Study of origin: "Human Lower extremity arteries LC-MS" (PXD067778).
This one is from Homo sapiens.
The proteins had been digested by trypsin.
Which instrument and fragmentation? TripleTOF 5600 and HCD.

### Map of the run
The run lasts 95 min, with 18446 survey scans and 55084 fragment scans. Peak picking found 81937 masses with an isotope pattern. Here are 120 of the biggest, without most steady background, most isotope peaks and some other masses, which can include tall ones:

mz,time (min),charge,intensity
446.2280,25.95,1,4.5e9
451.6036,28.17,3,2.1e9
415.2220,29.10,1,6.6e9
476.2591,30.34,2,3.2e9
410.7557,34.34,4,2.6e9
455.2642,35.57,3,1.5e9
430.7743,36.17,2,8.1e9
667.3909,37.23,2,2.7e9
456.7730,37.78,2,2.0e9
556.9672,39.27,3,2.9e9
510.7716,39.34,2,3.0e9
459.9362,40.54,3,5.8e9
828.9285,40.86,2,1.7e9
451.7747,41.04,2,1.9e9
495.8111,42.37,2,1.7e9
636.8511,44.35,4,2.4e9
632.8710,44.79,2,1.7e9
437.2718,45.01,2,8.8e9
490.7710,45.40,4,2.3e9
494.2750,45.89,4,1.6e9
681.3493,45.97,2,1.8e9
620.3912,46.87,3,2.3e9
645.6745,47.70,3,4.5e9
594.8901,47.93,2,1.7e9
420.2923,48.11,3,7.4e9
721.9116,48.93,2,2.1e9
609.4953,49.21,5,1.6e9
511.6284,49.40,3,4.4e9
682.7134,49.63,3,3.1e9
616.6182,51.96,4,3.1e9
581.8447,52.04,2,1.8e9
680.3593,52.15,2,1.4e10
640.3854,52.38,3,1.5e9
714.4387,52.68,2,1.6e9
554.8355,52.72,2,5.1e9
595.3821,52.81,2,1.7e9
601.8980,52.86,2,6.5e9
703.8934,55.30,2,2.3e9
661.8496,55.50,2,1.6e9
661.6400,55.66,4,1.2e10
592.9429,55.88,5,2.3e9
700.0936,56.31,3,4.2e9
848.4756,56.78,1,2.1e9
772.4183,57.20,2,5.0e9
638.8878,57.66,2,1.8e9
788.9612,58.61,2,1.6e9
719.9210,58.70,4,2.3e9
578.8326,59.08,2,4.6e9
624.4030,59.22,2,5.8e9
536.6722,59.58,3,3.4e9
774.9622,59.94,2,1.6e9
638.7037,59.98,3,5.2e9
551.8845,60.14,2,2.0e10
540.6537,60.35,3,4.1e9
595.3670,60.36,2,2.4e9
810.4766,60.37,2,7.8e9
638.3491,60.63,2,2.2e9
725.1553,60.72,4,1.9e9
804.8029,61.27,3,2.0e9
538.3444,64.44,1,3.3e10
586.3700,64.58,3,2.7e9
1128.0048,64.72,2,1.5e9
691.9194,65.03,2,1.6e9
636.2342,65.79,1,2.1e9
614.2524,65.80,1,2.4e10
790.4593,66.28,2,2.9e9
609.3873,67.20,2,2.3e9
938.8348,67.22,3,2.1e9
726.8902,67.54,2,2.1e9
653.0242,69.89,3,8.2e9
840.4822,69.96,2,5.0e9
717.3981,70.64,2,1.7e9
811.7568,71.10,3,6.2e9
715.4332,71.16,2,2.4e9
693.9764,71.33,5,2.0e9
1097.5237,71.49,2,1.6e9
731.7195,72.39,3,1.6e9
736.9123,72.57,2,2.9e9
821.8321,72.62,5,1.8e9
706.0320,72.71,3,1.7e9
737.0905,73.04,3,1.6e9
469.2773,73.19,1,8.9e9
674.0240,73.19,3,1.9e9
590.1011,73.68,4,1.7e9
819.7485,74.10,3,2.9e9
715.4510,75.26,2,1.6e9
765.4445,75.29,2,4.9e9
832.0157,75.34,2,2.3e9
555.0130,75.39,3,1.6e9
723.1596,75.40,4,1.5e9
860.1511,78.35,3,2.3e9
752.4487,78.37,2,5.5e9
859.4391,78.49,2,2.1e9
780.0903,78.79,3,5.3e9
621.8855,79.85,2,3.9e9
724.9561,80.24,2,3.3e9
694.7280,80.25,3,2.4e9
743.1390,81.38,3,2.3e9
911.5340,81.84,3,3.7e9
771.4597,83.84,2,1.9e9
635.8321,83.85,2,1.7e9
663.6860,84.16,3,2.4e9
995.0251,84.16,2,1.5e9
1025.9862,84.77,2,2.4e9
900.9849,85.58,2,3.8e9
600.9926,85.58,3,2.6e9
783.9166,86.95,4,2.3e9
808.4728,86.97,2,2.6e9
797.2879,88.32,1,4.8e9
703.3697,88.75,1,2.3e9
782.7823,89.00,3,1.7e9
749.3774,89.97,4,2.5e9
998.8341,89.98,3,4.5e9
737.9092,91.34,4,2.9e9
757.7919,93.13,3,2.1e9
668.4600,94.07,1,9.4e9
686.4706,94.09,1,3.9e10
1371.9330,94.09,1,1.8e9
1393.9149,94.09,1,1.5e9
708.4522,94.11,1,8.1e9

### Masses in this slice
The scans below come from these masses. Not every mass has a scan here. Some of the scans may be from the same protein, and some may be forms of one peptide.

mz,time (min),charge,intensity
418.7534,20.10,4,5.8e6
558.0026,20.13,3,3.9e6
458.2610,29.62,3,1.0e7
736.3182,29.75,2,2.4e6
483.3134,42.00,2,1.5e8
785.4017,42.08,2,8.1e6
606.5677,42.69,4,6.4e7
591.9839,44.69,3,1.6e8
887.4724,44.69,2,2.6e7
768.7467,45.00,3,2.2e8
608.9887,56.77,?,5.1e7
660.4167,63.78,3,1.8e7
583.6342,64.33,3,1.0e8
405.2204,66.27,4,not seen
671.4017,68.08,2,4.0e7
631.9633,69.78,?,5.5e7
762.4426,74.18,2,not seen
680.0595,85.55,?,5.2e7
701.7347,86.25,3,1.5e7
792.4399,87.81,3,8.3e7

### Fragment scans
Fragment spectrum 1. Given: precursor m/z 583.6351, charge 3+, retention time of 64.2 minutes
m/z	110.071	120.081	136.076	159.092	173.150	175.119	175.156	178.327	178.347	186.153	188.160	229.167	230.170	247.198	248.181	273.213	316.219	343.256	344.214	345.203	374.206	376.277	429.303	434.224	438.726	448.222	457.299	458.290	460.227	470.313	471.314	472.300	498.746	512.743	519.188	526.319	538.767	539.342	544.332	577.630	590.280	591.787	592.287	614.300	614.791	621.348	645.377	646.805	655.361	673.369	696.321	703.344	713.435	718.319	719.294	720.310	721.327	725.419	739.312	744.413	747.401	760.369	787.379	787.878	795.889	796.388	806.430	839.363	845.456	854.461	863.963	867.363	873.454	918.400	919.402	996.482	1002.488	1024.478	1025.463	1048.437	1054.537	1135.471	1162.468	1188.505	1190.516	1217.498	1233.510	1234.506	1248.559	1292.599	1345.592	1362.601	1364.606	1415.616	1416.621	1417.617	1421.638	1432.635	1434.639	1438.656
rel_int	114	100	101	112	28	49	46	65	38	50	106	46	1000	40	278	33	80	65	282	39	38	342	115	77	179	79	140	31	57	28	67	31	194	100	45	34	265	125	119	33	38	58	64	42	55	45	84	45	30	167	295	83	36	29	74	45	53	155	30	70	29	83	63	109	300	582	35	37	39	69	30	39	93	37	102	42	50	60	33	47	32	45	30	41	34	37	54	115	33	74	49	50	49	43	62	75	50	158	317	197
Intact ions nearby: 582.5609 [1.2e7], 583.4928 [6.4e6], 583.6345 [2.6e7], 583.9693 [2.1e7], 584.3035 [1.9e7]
Ion assignments: 175.12 [y1], 873.45 [y8], 1292.60 [y13], 646.81 [y13²⁺], 703.34 [y14²⁺], 344.21 [b1], 457.30 [b2], 544.33 [b3], 526.32 [b3-H2O], 316.22 [a1], 429.30 [a2], 577.63 [precursor-H2O³⁺], 230.17 [tag ion]
Candidate sequences:
- (tmt)-NISSGSTTSADLPNR (75%)

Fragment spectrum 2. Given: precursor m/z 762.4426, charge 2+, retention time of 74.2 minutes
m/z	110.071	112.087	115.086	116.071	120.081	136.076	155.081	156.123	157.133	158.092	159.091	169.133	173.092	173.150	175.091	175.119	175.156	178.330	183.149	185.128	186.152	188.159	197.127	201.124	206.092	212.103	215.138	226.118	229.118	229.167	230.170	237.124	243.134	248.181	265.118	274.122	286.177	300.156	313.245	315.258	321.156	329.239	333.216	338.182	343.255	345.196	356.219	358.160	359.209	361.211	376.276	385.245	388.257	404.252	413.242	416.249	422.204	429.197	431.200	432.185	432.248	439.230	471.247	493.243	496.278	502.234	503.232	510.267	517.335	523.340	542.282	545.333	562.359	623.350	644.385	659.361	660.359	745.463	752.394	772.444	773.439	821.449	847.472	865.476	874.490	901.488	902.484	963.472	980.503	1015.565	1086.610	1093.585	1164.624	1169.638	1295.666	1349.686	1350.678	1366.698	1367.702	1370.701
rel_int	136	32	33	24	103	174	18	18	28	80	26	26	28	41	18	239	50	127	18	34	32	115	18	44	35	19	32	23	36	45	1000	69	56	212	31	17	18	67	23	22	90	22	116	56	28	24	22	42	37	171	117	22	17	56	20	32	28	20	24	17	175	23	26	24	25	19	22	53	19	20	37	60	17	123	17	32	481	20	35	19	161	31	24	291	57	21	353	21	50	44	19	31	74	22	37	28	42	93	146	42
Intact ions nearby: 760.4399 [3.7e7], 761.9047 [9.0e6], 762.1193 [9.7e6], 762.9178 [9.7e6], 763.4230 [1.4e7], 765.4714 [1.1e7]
Ion assignments: nothing assigned
Candidate sequences: no confident match
Seems to contain ions of: (tmt)-MALDIEIATYR (2+, m/z 762.92): 175.12 [y1], 338.18 [y2], 432.25 [b2], 439.23 [y3], 510.27 [y4], 545.33 [b3], 623.35 [y5], 660.36 [b4], 752.39 [y6], 773.44 [b5], 865.48 [y7], 902.48 [b6], 980.50 [y8], 1015.57 [b7], 1086.61 [b8], 1093.59 [y9], 1164.62 [y10]

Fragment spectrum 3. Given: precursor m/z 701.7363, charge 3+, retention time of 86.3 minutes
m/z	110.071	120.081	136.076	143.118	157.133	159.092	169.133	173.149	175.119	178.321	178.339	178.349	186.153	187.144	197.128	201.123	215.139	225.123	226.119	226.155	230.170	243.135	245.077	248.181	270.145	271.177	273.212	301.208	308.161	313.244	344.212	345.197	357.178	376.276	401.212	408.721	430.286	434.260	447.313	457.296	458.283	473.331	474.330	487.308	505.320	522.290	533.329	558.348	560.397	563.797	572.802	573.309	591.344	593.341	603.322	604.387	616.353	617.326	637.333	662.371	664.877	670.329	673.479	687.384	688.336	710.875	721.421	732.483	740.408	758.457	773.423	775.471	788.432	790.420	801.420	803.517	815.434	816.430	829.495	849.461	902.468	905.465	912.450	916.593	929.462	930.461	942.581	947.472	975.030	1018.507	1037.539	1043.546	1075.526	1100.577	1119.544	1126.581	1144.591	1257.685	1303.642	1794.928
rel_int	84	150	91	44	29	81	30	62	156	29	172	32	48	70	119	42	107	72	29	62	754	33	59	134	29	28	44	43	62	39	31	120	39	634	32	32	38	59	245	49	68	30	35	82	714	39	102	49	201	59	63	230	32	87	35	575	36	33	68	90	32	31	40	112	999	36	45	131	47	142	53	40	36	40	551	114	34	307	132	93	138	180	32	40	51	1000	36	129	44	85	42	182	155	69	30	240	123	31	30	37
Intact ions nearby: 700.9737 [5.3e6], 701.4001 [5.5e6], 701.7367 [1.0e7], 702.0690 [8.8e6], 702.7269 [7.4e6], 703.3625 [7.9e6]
Ion assignments: 175.12 [y1], 487.31 [y5], 616.35 [y6], 687.38 [y7], 816.43 [y8], 408.72 [y8²⁺], 947.47 [y9], 1018.51 [y10], 637.33 [y12²⁺], 271.18 [y2-NH3], 929.46 [y9-H2O], 930.46 [y9-NH3]
Candidate sequences:
- (tmt)-LALGSRVRAMEAEAAGLR via the M+3 peak (80%)

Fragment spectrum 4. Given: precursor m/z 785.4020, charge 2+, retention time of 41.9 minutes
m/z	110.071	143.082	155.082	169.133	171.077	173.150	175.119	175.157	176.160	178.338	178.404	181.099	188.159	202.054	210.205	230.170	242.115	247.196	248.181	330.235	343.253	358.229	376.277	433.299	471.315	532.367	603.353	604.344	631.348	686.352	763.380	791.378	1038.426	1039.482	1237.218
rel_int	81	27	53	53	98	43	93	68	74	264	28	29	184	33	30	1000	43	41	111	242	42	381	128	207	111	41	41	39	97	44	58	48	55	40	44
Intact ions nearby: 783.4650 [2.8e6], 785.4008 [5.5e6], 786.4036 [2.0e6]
Ion assignments: 376.28 [y1], 433.30 [y2], 532.37 [y3], 358.23 [b1], 471.32 [b2], 631.35 [b3], 791.38 [b4], 330.24 [a1], 603.35 [a3], 763.38 [a4], 230.17 [tag ion]
Candidate sequences:
- (tmt)-QLC(cam)C(cam)C(cam)SVGK(tmt) (99%)

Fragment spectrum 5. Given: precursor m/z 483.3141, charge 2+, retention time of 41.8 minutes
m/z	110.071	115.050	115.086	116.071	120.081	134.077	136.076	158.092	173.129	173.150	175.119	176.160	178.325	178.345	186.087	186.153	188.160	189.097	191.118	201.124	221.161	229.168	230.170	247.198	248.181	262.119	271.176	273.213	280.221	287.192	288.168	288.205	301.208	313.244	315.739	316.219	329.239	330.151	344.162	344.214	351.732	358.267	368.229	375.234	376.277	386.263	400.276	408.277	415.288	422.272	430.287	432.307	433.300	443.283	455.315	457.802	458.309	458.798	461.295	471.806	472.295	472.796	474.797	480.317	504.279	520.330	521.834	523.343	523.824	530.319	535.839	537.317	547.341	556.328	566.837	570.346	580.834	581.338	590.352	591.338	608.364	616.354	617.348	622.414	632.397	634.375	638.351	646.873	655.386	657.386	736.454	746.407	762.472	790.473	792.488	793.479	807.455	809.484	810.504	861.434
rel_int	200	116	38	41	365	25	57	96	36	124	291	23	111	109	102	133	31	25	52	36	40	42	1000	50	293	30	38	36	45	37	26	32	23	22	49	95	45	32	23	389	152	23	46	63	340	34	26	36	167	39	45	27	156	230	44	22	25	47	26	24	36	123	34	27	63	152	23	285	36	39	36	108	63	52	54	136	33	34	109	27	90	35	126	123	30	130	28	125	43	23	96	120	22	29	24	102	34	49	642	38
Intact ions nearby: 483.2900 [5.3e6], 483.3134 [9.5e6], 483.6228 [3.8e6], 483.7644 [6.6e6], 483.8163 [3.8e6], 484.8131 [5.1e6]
Ion assignments: nothing assigned
Candidate sequences: unknown

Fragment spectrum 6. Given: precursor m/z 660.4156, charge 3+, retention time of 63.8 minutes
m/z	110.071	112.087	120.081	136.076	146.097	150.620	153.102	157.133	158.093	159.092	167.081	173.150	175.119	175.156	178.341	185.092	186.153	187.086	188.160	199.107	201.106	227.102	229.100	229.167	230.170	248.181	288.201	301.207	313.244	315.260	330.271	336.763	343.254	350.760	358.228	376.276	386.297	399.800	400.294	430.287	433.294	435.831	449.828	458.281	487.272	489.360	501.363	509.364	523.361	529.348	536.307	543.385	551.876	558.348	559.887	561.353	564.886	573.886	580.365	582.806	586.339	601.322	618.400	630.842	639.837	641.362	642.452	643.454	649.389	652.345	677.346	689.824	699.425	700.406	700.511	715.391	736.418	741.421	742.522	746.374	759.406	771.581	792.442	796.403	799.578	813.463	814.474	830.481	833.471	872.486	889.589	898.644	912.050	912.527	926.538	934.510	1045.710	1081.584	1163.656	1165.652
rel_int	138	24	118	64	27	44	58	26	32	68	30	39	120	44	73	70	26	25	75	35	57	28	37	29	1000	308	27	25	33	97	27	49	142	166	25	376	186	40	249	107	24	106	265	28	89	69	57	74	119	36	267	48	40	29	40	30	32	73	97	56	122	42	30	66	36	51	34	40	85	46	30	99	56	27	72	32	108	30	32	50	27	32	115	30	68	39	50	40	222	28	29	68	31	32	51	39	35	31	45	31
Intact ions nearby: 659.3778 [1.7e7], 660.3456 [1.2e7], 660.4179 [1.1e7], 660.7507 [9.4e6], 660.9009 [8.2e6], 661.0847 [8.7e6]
Ion assignments: 376.28 [y1], 536.31 [y2], 649.39 [y3], 736.42 [y4], 833.47 [y5], 934.51 [y6], 1081.58 [y7], 343.25 [b1], 700.51 [b2], 350.76 [b2²⁺], 799.58 [b3], 400.29 [b3²⁺], 898.64 [b4], 449.83 [b4²⁺], 1045.71 [b5], 523.36 [b5²⁺], 573.89 [b6²⁺], 564.89 [b6-H2O²⁺], 315.26 [a1], 771.58 [a3], 120.08 [imm F], 230.17 [tag ion]
Candidate sequences:
- (tmt)-IK(tmt)VVFTPSIC(cam)K(tmt) (99%)

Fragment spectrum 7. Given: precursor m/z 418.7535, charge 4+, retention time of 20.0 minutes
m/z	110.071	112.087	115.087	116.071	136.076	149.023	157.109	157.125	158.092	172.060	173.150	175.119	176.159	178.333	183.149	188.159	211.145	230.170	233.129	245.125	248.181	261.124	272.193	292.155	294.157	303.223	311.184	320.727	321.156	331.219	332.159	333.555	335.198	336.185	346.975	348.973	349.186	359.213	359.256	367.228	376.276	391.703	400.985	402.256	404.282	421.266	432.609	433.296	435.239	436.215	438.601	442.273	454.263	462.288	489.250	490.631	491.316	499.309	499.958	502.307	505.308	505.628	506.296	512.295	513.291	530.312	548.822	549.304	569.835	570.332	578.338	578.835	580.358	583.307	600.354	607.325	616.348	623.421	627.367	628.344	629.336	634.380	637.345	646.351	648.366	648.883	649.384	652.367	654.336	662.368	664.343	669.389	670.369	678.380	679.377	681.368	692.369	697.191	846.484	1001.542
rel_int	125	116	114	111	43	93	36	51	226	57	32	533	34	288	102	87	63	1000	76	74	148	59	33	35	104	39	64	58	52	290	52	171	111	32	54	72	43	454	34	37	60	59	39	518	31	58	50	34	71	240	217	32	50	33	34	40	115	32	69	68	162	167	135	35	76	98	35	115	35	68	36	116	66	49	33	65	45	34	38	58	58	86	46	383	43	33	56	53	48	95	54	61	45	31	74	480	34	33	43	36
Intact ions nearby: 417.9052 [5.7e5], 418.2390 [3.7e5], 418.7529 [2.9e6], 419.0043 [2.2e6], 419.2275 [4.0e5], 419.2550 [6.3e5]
Ion assignments: 175.12 [y1], 349.19 [y3], 436.22 [y4], 549.30 [y5], 646.35 [y6], 502.31 [y7²⁺], 580.36 [y8²⁺], 438.60 [y10³⁺], 359.21 [b1], 513.29 [b3], 669.39 [b4], 335.20 [b4²⁺], 499.96 [b10³⁺], 157.11 [y1-H2O], 158.09 [y1-NH3], 245.13 [y2-NH3], 332.16 [y3-NH3], 628.34 [y6-H2O], 629.34 [y6-NH3], 600.35 [y9-NH3²⁺], 648.88 [y10-NH3²⁺], 652.37 [b4-NH3], 505.31 [b5-NH3²⁺], 331.22 [a1], 311.18 [int PGR], 112.09 [imm R-NH3], 230.17 [tag ion]
Candidate sequences:
- (tmt)-EPGRK(tmt)PLSSSR (99%)

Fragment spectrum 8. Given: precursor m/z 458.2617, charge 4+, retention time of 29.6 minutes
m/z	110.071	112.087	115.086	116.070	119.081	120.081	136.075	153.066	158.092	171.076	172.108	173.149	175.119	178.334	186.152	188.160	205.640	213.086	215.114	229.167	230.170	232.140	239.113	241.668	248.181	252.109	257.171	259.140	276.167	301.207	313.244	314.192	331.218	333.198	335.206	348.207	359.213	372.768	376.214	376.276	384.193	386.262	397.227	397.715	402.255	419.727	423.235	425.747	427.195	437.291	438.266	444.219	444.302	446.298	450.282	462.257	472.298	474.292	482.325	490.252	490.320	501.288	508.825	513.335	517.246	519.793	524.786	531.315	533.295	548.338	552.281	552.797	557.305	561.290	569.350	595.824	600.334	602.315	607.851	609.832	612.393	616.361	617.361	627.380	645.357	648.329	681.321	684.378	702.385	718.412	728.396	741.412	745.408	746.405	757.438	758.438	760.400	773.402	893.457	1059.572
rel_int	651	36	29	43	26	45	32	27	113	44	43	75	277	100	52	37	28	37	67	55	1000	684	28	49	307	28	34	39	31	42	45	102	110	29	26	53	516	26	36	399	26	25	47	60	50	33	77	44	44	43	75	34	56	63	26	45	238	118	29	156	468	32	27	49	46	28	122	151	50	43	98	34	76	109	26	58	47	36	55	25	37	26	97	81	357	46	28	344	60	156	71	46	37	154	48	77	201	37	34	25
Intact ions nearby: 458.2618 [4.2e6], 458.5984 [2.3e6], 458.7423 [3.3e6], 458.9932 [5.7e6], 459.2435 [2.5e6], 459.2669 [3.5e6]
Ion assignments: nothing assigned
Candidate sequences: not identified

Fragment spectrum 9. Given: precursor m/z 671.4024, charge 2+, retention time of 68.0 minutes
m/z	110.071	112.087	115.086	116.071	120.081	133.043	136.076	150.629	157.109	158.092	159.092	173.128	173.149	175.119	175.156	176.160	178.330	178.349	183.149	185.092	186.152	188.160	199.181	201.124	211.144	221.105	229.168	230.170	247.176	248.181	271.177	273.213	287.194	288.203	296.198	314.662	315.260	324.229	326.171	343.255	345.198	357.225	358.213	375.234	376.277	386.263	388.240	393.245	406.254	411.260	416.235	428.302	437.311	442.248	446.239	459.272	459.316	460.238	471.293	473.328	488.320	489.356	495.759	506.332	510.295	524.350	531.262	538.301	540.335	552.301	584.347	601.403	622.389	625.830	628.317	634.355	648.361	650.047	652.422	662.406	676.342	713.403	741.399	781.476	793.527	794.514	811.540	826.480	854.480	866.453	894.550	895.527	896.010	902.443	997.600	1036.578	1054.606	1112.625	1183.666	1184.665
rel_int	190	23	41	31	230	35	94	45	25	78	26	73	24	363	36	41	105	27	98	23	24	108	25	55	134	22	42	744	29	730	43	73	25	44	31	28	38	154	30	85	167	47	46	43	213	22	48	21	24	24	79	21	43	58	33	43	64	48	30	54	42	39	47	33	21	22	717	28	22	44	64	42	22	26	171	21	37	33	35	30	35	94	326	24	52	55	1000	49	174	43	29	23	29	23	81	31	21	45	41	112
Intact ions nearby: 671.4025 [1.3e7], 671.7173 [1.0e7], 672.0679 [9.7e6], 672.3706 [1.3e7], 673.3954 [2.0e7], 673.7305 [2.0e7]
Ion assignments: 175.12 [y1], 288.20 [y2], 375.23 [y3], 488.32 [y4], 601.40 [y5], 811.54 [y7], 997.60 [y9], 345.20 [b1], 416.24 [b2], 531.26 [b3], 628.32 [b4], 741.40 [b5], 854.48 [b6], 1054.61 [b8], 157.11 [y1-H2O], 158.09 [y1-NH3], 271.18 [y2-NH3], 357.23 [y3-H2O], 358.21 [y3-NH3], 471.29 [y4-NH3], 793.53 [y7-H2O], 794.51 [y7-NH3], 1036.58 [b8-H2O], 388.24 [a2], 713.40 [a5], 173.13 [int IS-CO], 183.15 [int PI-CO], 201.12 [int IS], 211.14 [int PI], 324.23 [int PIL], 326.17 [int DPI], 437.31 [int PILI], 112.09 [imm R-NH3], 230.17 [tag ion]
Candidate sequences:
- (tmt)-DADPILISLR (99%)

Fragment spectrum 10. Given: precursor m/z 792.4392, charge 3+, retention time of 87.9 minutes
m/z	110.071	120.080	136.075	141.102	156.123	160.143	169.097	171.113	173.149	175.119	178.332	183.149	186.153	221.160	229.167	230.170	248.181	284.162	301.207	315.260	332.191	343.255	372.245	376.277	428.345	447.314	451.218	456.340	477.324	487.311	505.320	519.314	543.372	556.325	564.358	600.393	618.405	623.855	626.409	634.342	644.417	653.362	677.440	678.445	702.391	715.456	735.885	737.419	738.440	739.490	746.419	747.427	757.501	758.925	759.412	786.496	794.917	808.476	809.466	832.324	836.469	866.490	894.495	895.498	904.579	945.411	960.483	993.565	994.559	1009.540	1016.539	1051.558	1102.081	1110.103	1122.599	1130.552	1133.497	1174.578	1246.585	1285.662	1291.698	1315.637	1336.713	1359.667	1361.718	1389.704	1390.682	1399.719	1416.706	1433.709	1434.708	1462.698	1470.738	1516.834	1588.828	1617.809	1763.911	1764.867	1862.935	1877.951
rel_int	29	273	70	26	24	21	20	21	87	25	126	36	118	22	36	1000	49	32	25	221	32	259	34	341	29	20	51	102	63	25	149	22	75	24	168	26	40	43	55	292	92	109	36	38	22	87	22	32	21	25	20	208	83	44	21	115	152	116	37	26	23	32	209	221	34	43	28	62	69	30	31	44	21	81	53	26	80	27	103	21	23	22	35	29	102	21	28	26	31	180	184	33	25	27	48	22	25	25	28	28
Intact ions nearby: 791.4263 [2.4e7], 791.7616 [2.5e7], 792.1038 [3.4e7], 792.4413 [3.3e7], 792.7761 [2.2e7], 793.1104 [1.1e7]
Ion assignments: 376.28 [y1], 623.86 [y10²⁺], 1016.54 [y18²⁺], 343.26 [b1], 456.34 [b2], 543.37 [b3], 600.39 [b4], 315.26 [a1], 428.35 [a2], 230.17 [tag ion]
Candidate sequences:
- (tmt)-LLSGEDVGQDEGATRALGK(tmt) via the M+1 peak (55%)

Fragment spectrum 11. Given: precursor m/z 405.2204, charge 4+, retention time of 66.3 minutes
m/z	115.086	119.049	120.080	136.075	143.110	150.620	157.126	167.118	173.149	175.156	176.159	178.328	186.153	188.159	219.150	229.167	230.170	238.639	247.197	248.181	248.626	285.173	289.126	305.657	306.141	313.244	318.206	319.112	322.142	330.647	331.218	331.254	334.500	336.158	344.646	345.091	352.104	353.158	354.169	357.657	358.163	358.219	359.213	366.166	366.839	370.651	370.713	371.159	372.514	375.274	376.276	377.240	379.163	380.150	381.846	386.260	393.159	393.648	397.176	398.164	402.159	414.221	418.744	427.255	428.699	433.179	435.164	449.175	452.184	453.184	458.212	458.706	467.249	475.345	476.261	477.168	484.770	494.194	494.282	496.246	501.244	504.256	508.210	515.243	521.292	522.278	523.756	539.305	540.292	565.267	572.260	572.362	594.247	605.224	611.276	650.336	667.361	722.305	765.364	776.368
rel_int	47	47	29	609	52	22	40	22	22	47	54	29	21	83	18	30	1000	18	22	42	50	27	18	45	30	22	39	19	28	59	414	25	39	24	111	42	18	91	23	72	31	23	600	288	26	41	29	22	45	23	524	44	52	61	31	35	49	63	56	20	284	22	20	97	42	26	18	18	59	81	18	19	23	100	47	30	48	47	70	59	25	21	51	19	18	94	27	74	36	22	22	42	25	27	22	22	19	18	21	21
Ion assignments: nothing assigned
Candidate sequences: unassigned

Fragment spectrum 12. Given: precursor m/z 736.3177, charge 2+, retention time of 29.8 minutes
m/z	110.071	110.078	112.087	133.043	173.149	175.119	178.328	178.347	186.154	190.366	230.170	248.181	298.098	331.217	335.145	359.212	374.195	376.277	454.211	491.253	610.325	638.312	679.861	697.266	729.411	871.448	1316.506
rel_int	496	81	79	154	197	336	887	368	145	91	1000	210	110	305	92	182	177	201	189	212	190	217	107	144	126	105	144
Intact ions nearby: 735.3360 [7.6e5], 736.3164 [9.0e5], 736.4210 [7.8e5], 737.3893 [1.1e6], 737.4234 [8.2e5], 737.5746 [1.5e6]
Ion assignments: 175.12 [y1], 335.15 [y2], 697.27 [y5], 331.22 [b1], 491.25 [b2], 638.31 [b3], 610.33 [a3], 110.07 [imm H], 112.09 [imm R-NH3], 133.04 [imm C(cam)], 230.17 [tag ion]
Candidate sequences:
- (tmt)-TC(cam)FHC(cam)MAC(cam)R (99%)

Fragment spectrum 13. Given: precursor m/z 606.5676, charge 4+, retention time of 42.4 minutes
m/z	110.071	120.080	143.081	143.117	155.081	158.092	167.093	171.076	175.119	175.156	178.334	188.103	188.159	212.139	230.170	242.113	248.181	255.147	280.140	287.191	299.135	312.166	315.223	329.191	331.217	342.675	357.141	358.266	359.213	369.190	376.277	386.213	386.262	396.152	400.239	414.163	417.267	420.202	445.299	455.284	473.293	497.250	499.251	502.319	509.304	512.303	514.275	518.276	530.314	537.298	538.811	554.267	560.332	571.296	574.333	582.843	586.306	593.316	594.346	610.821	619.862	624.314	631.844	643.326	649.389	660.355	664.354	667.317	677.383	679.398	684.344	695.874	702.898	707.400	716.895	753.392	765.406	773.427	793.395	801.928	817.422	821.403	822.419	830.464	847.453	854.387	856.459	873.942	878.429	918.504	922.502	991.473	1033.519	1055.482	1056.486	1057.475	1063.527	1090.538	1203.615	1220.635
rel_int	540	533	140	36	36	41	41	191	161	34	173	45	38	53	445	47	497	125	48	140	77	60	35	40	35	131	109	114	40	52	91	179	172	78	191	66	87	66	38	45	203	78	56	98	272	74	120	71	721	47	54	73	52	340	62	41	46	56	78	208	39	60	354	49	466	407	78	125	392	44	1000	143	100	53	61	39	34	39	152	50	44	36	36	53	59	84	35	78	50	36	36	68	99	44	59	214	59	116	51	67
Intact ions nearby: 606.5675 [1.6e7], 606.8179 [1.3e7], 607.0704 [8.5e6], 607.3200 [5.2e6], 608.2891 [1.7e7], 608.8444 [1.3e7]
Ion assignments: nothing assigned
Candidate sequences: unidentified

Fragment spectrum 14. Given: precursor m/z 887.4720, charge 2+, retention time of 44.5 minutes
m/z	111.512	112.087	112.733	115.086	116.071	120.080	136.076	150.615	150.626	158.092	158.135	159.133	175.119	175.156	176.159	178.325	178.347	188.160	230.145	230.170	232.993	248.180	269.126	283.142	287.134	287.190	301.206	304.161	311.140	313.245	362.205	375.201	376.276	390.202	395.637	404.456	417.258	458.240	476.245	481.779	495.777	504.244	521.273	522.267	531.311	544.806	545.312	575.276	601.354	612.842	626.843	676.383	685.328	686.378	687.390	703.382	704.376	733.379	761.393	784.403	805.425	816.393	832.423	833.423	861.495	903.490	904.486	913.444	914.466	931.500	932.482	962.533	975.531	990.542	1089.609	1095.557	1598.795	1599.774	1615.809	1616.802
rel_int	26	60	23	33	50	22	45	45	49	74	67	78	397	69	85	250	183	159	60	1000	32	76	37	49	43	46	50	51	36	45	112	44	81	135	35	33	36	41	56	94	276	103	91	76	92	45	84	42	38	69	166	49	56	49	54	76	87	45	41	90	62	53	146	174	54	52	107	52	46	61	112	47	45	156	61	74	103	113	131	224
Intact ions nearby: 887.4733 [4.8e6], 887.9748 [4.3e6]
Ion assignments: 175.12 [y1], 304.16 [y2], 375.20 [y3], 522.27 [y4], 685.33 [y5], 784.40 [y6], 913.44 [y7], 390.20 [b1], 504.24 [b2], 861.50 [b3], 990.54 [b4], 1089.61 [b5], 545.31 [b5²⁺], 626.84 [b6²⁺], 158.09 [y1-NH3], 287.13 [y2-NH3], 362.21 [a1], 476.25 [a2], 601.35 [int NK(tmt)E], 112.09 [imm R-NH3], 120.08 [imm F], 136.08 [imm Y], 230.17 [tag ion]
Candidate sequences:
- (tmt)-C(cam)NK(tmt)EVYFAER (99%)

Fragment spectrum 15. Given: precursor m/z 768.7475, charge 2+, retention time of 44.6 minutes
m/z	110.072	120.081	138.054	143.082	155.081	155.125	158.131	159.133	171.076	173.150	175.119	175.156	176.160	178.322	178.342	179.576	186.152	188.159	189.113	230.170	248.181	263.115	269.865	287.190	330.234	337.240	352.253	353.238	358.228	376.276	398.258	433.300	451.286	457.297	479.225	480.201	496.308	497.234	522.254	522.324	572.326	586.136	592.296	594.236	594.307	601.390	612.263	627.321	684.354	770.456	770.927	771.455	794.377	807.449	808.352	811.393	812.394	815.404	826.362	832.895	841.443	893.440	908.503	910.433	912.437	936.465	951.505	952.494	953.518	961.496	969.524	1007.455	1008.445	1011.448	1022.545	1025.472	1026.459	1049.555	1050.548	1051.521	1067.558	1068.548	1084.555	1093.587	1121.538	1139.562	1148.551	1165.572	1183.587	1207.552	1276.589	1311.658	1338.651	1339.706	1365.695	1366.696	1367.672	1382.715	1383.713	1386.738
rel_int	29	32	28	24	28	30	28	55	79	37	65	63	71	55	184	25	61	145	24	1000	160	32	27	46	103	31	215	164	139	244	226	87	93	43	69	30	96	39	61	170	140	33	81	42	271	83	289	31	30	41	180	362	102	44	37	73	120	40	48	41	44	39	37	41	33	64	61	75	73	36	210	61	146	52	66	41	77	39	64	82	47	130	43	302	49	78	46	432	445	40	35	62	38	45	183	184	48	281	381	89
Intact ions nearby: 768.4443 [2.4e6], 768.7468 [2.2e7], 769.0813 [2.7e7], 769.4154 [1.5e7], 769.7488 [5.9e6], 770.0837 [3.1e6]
Ion assignments: nothing assigned
Candidate sequences: no peptide assigned

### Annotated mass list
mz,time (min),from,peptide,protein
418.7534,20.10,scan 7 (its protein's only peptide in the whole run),(tmt)-EPGRK(tmt)PLSSSR,SORBS2 (or a close relative) (rests on one peptide)
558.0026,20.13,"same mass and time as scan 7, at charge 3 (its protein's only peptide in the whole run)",(tmt)-EPGRK(tmt)PLSSSR,SORBS2 (or a close relative) (rests on one peptide)
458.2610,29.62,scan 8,unknown,-
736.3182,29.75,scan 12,(tmt)-TC(cam)FHC(cam)MAC(cam)R,CSRP3
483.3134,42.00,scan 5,unknown,-
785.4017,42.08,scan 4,(tmt)-QLC(cam)C(cam)C(cam)SVGK(tmt),LTBP1 (or a close relative)
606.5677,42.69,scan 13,unknown,-
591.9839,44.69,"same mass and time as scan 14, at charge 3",(tmt)-C(cam)NK(tmt)EVYFAER,CRIP1
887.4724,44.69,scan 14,(tmt)-C(cam)NK(tmt)EVYFAER,CRIP1
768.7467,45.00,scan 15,unknown,-
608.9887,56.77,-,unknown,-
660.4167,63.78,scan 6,(tmt)-IK(tmt)VVFTPSIC(cam)K(tmt),LTBP1
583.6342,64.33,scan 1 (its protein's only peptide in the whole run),(tmt)-NISSGSTTSADLPNR (uncertain),"SPICE1, if the peptide is right (rests on one peptide)"
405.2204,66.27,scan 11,unknown,-
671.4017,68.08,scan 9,(tmt)-DADPILISLR,CORO1B
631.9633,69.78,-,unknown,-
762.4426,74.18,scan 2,unknown,-
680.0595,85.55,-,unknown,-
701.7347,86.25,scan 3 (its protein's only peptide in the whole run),(tmt)-LALGSRVRAMEAEAAGLR via the M+3 peak (uncertain),"MYH14, if the peptide is right (rests on one peptide)"
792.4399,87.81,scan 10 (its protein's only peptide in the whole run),(tmt)-LLSGEDVGQDEGATRALGK(tmt) via the M+1 peak (uncertain),"SPTB, if the peptide is right (rests on one peptide)"

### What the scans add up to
- Scans 4 and 6: 2 peptides of Latent-transforming growth factor beta-binding protein 1 (LTBP1, Q14766). These scans cover residues 352-362 and 700-708 of its 1721 residues. 1 of the peptides could also come from a close relative.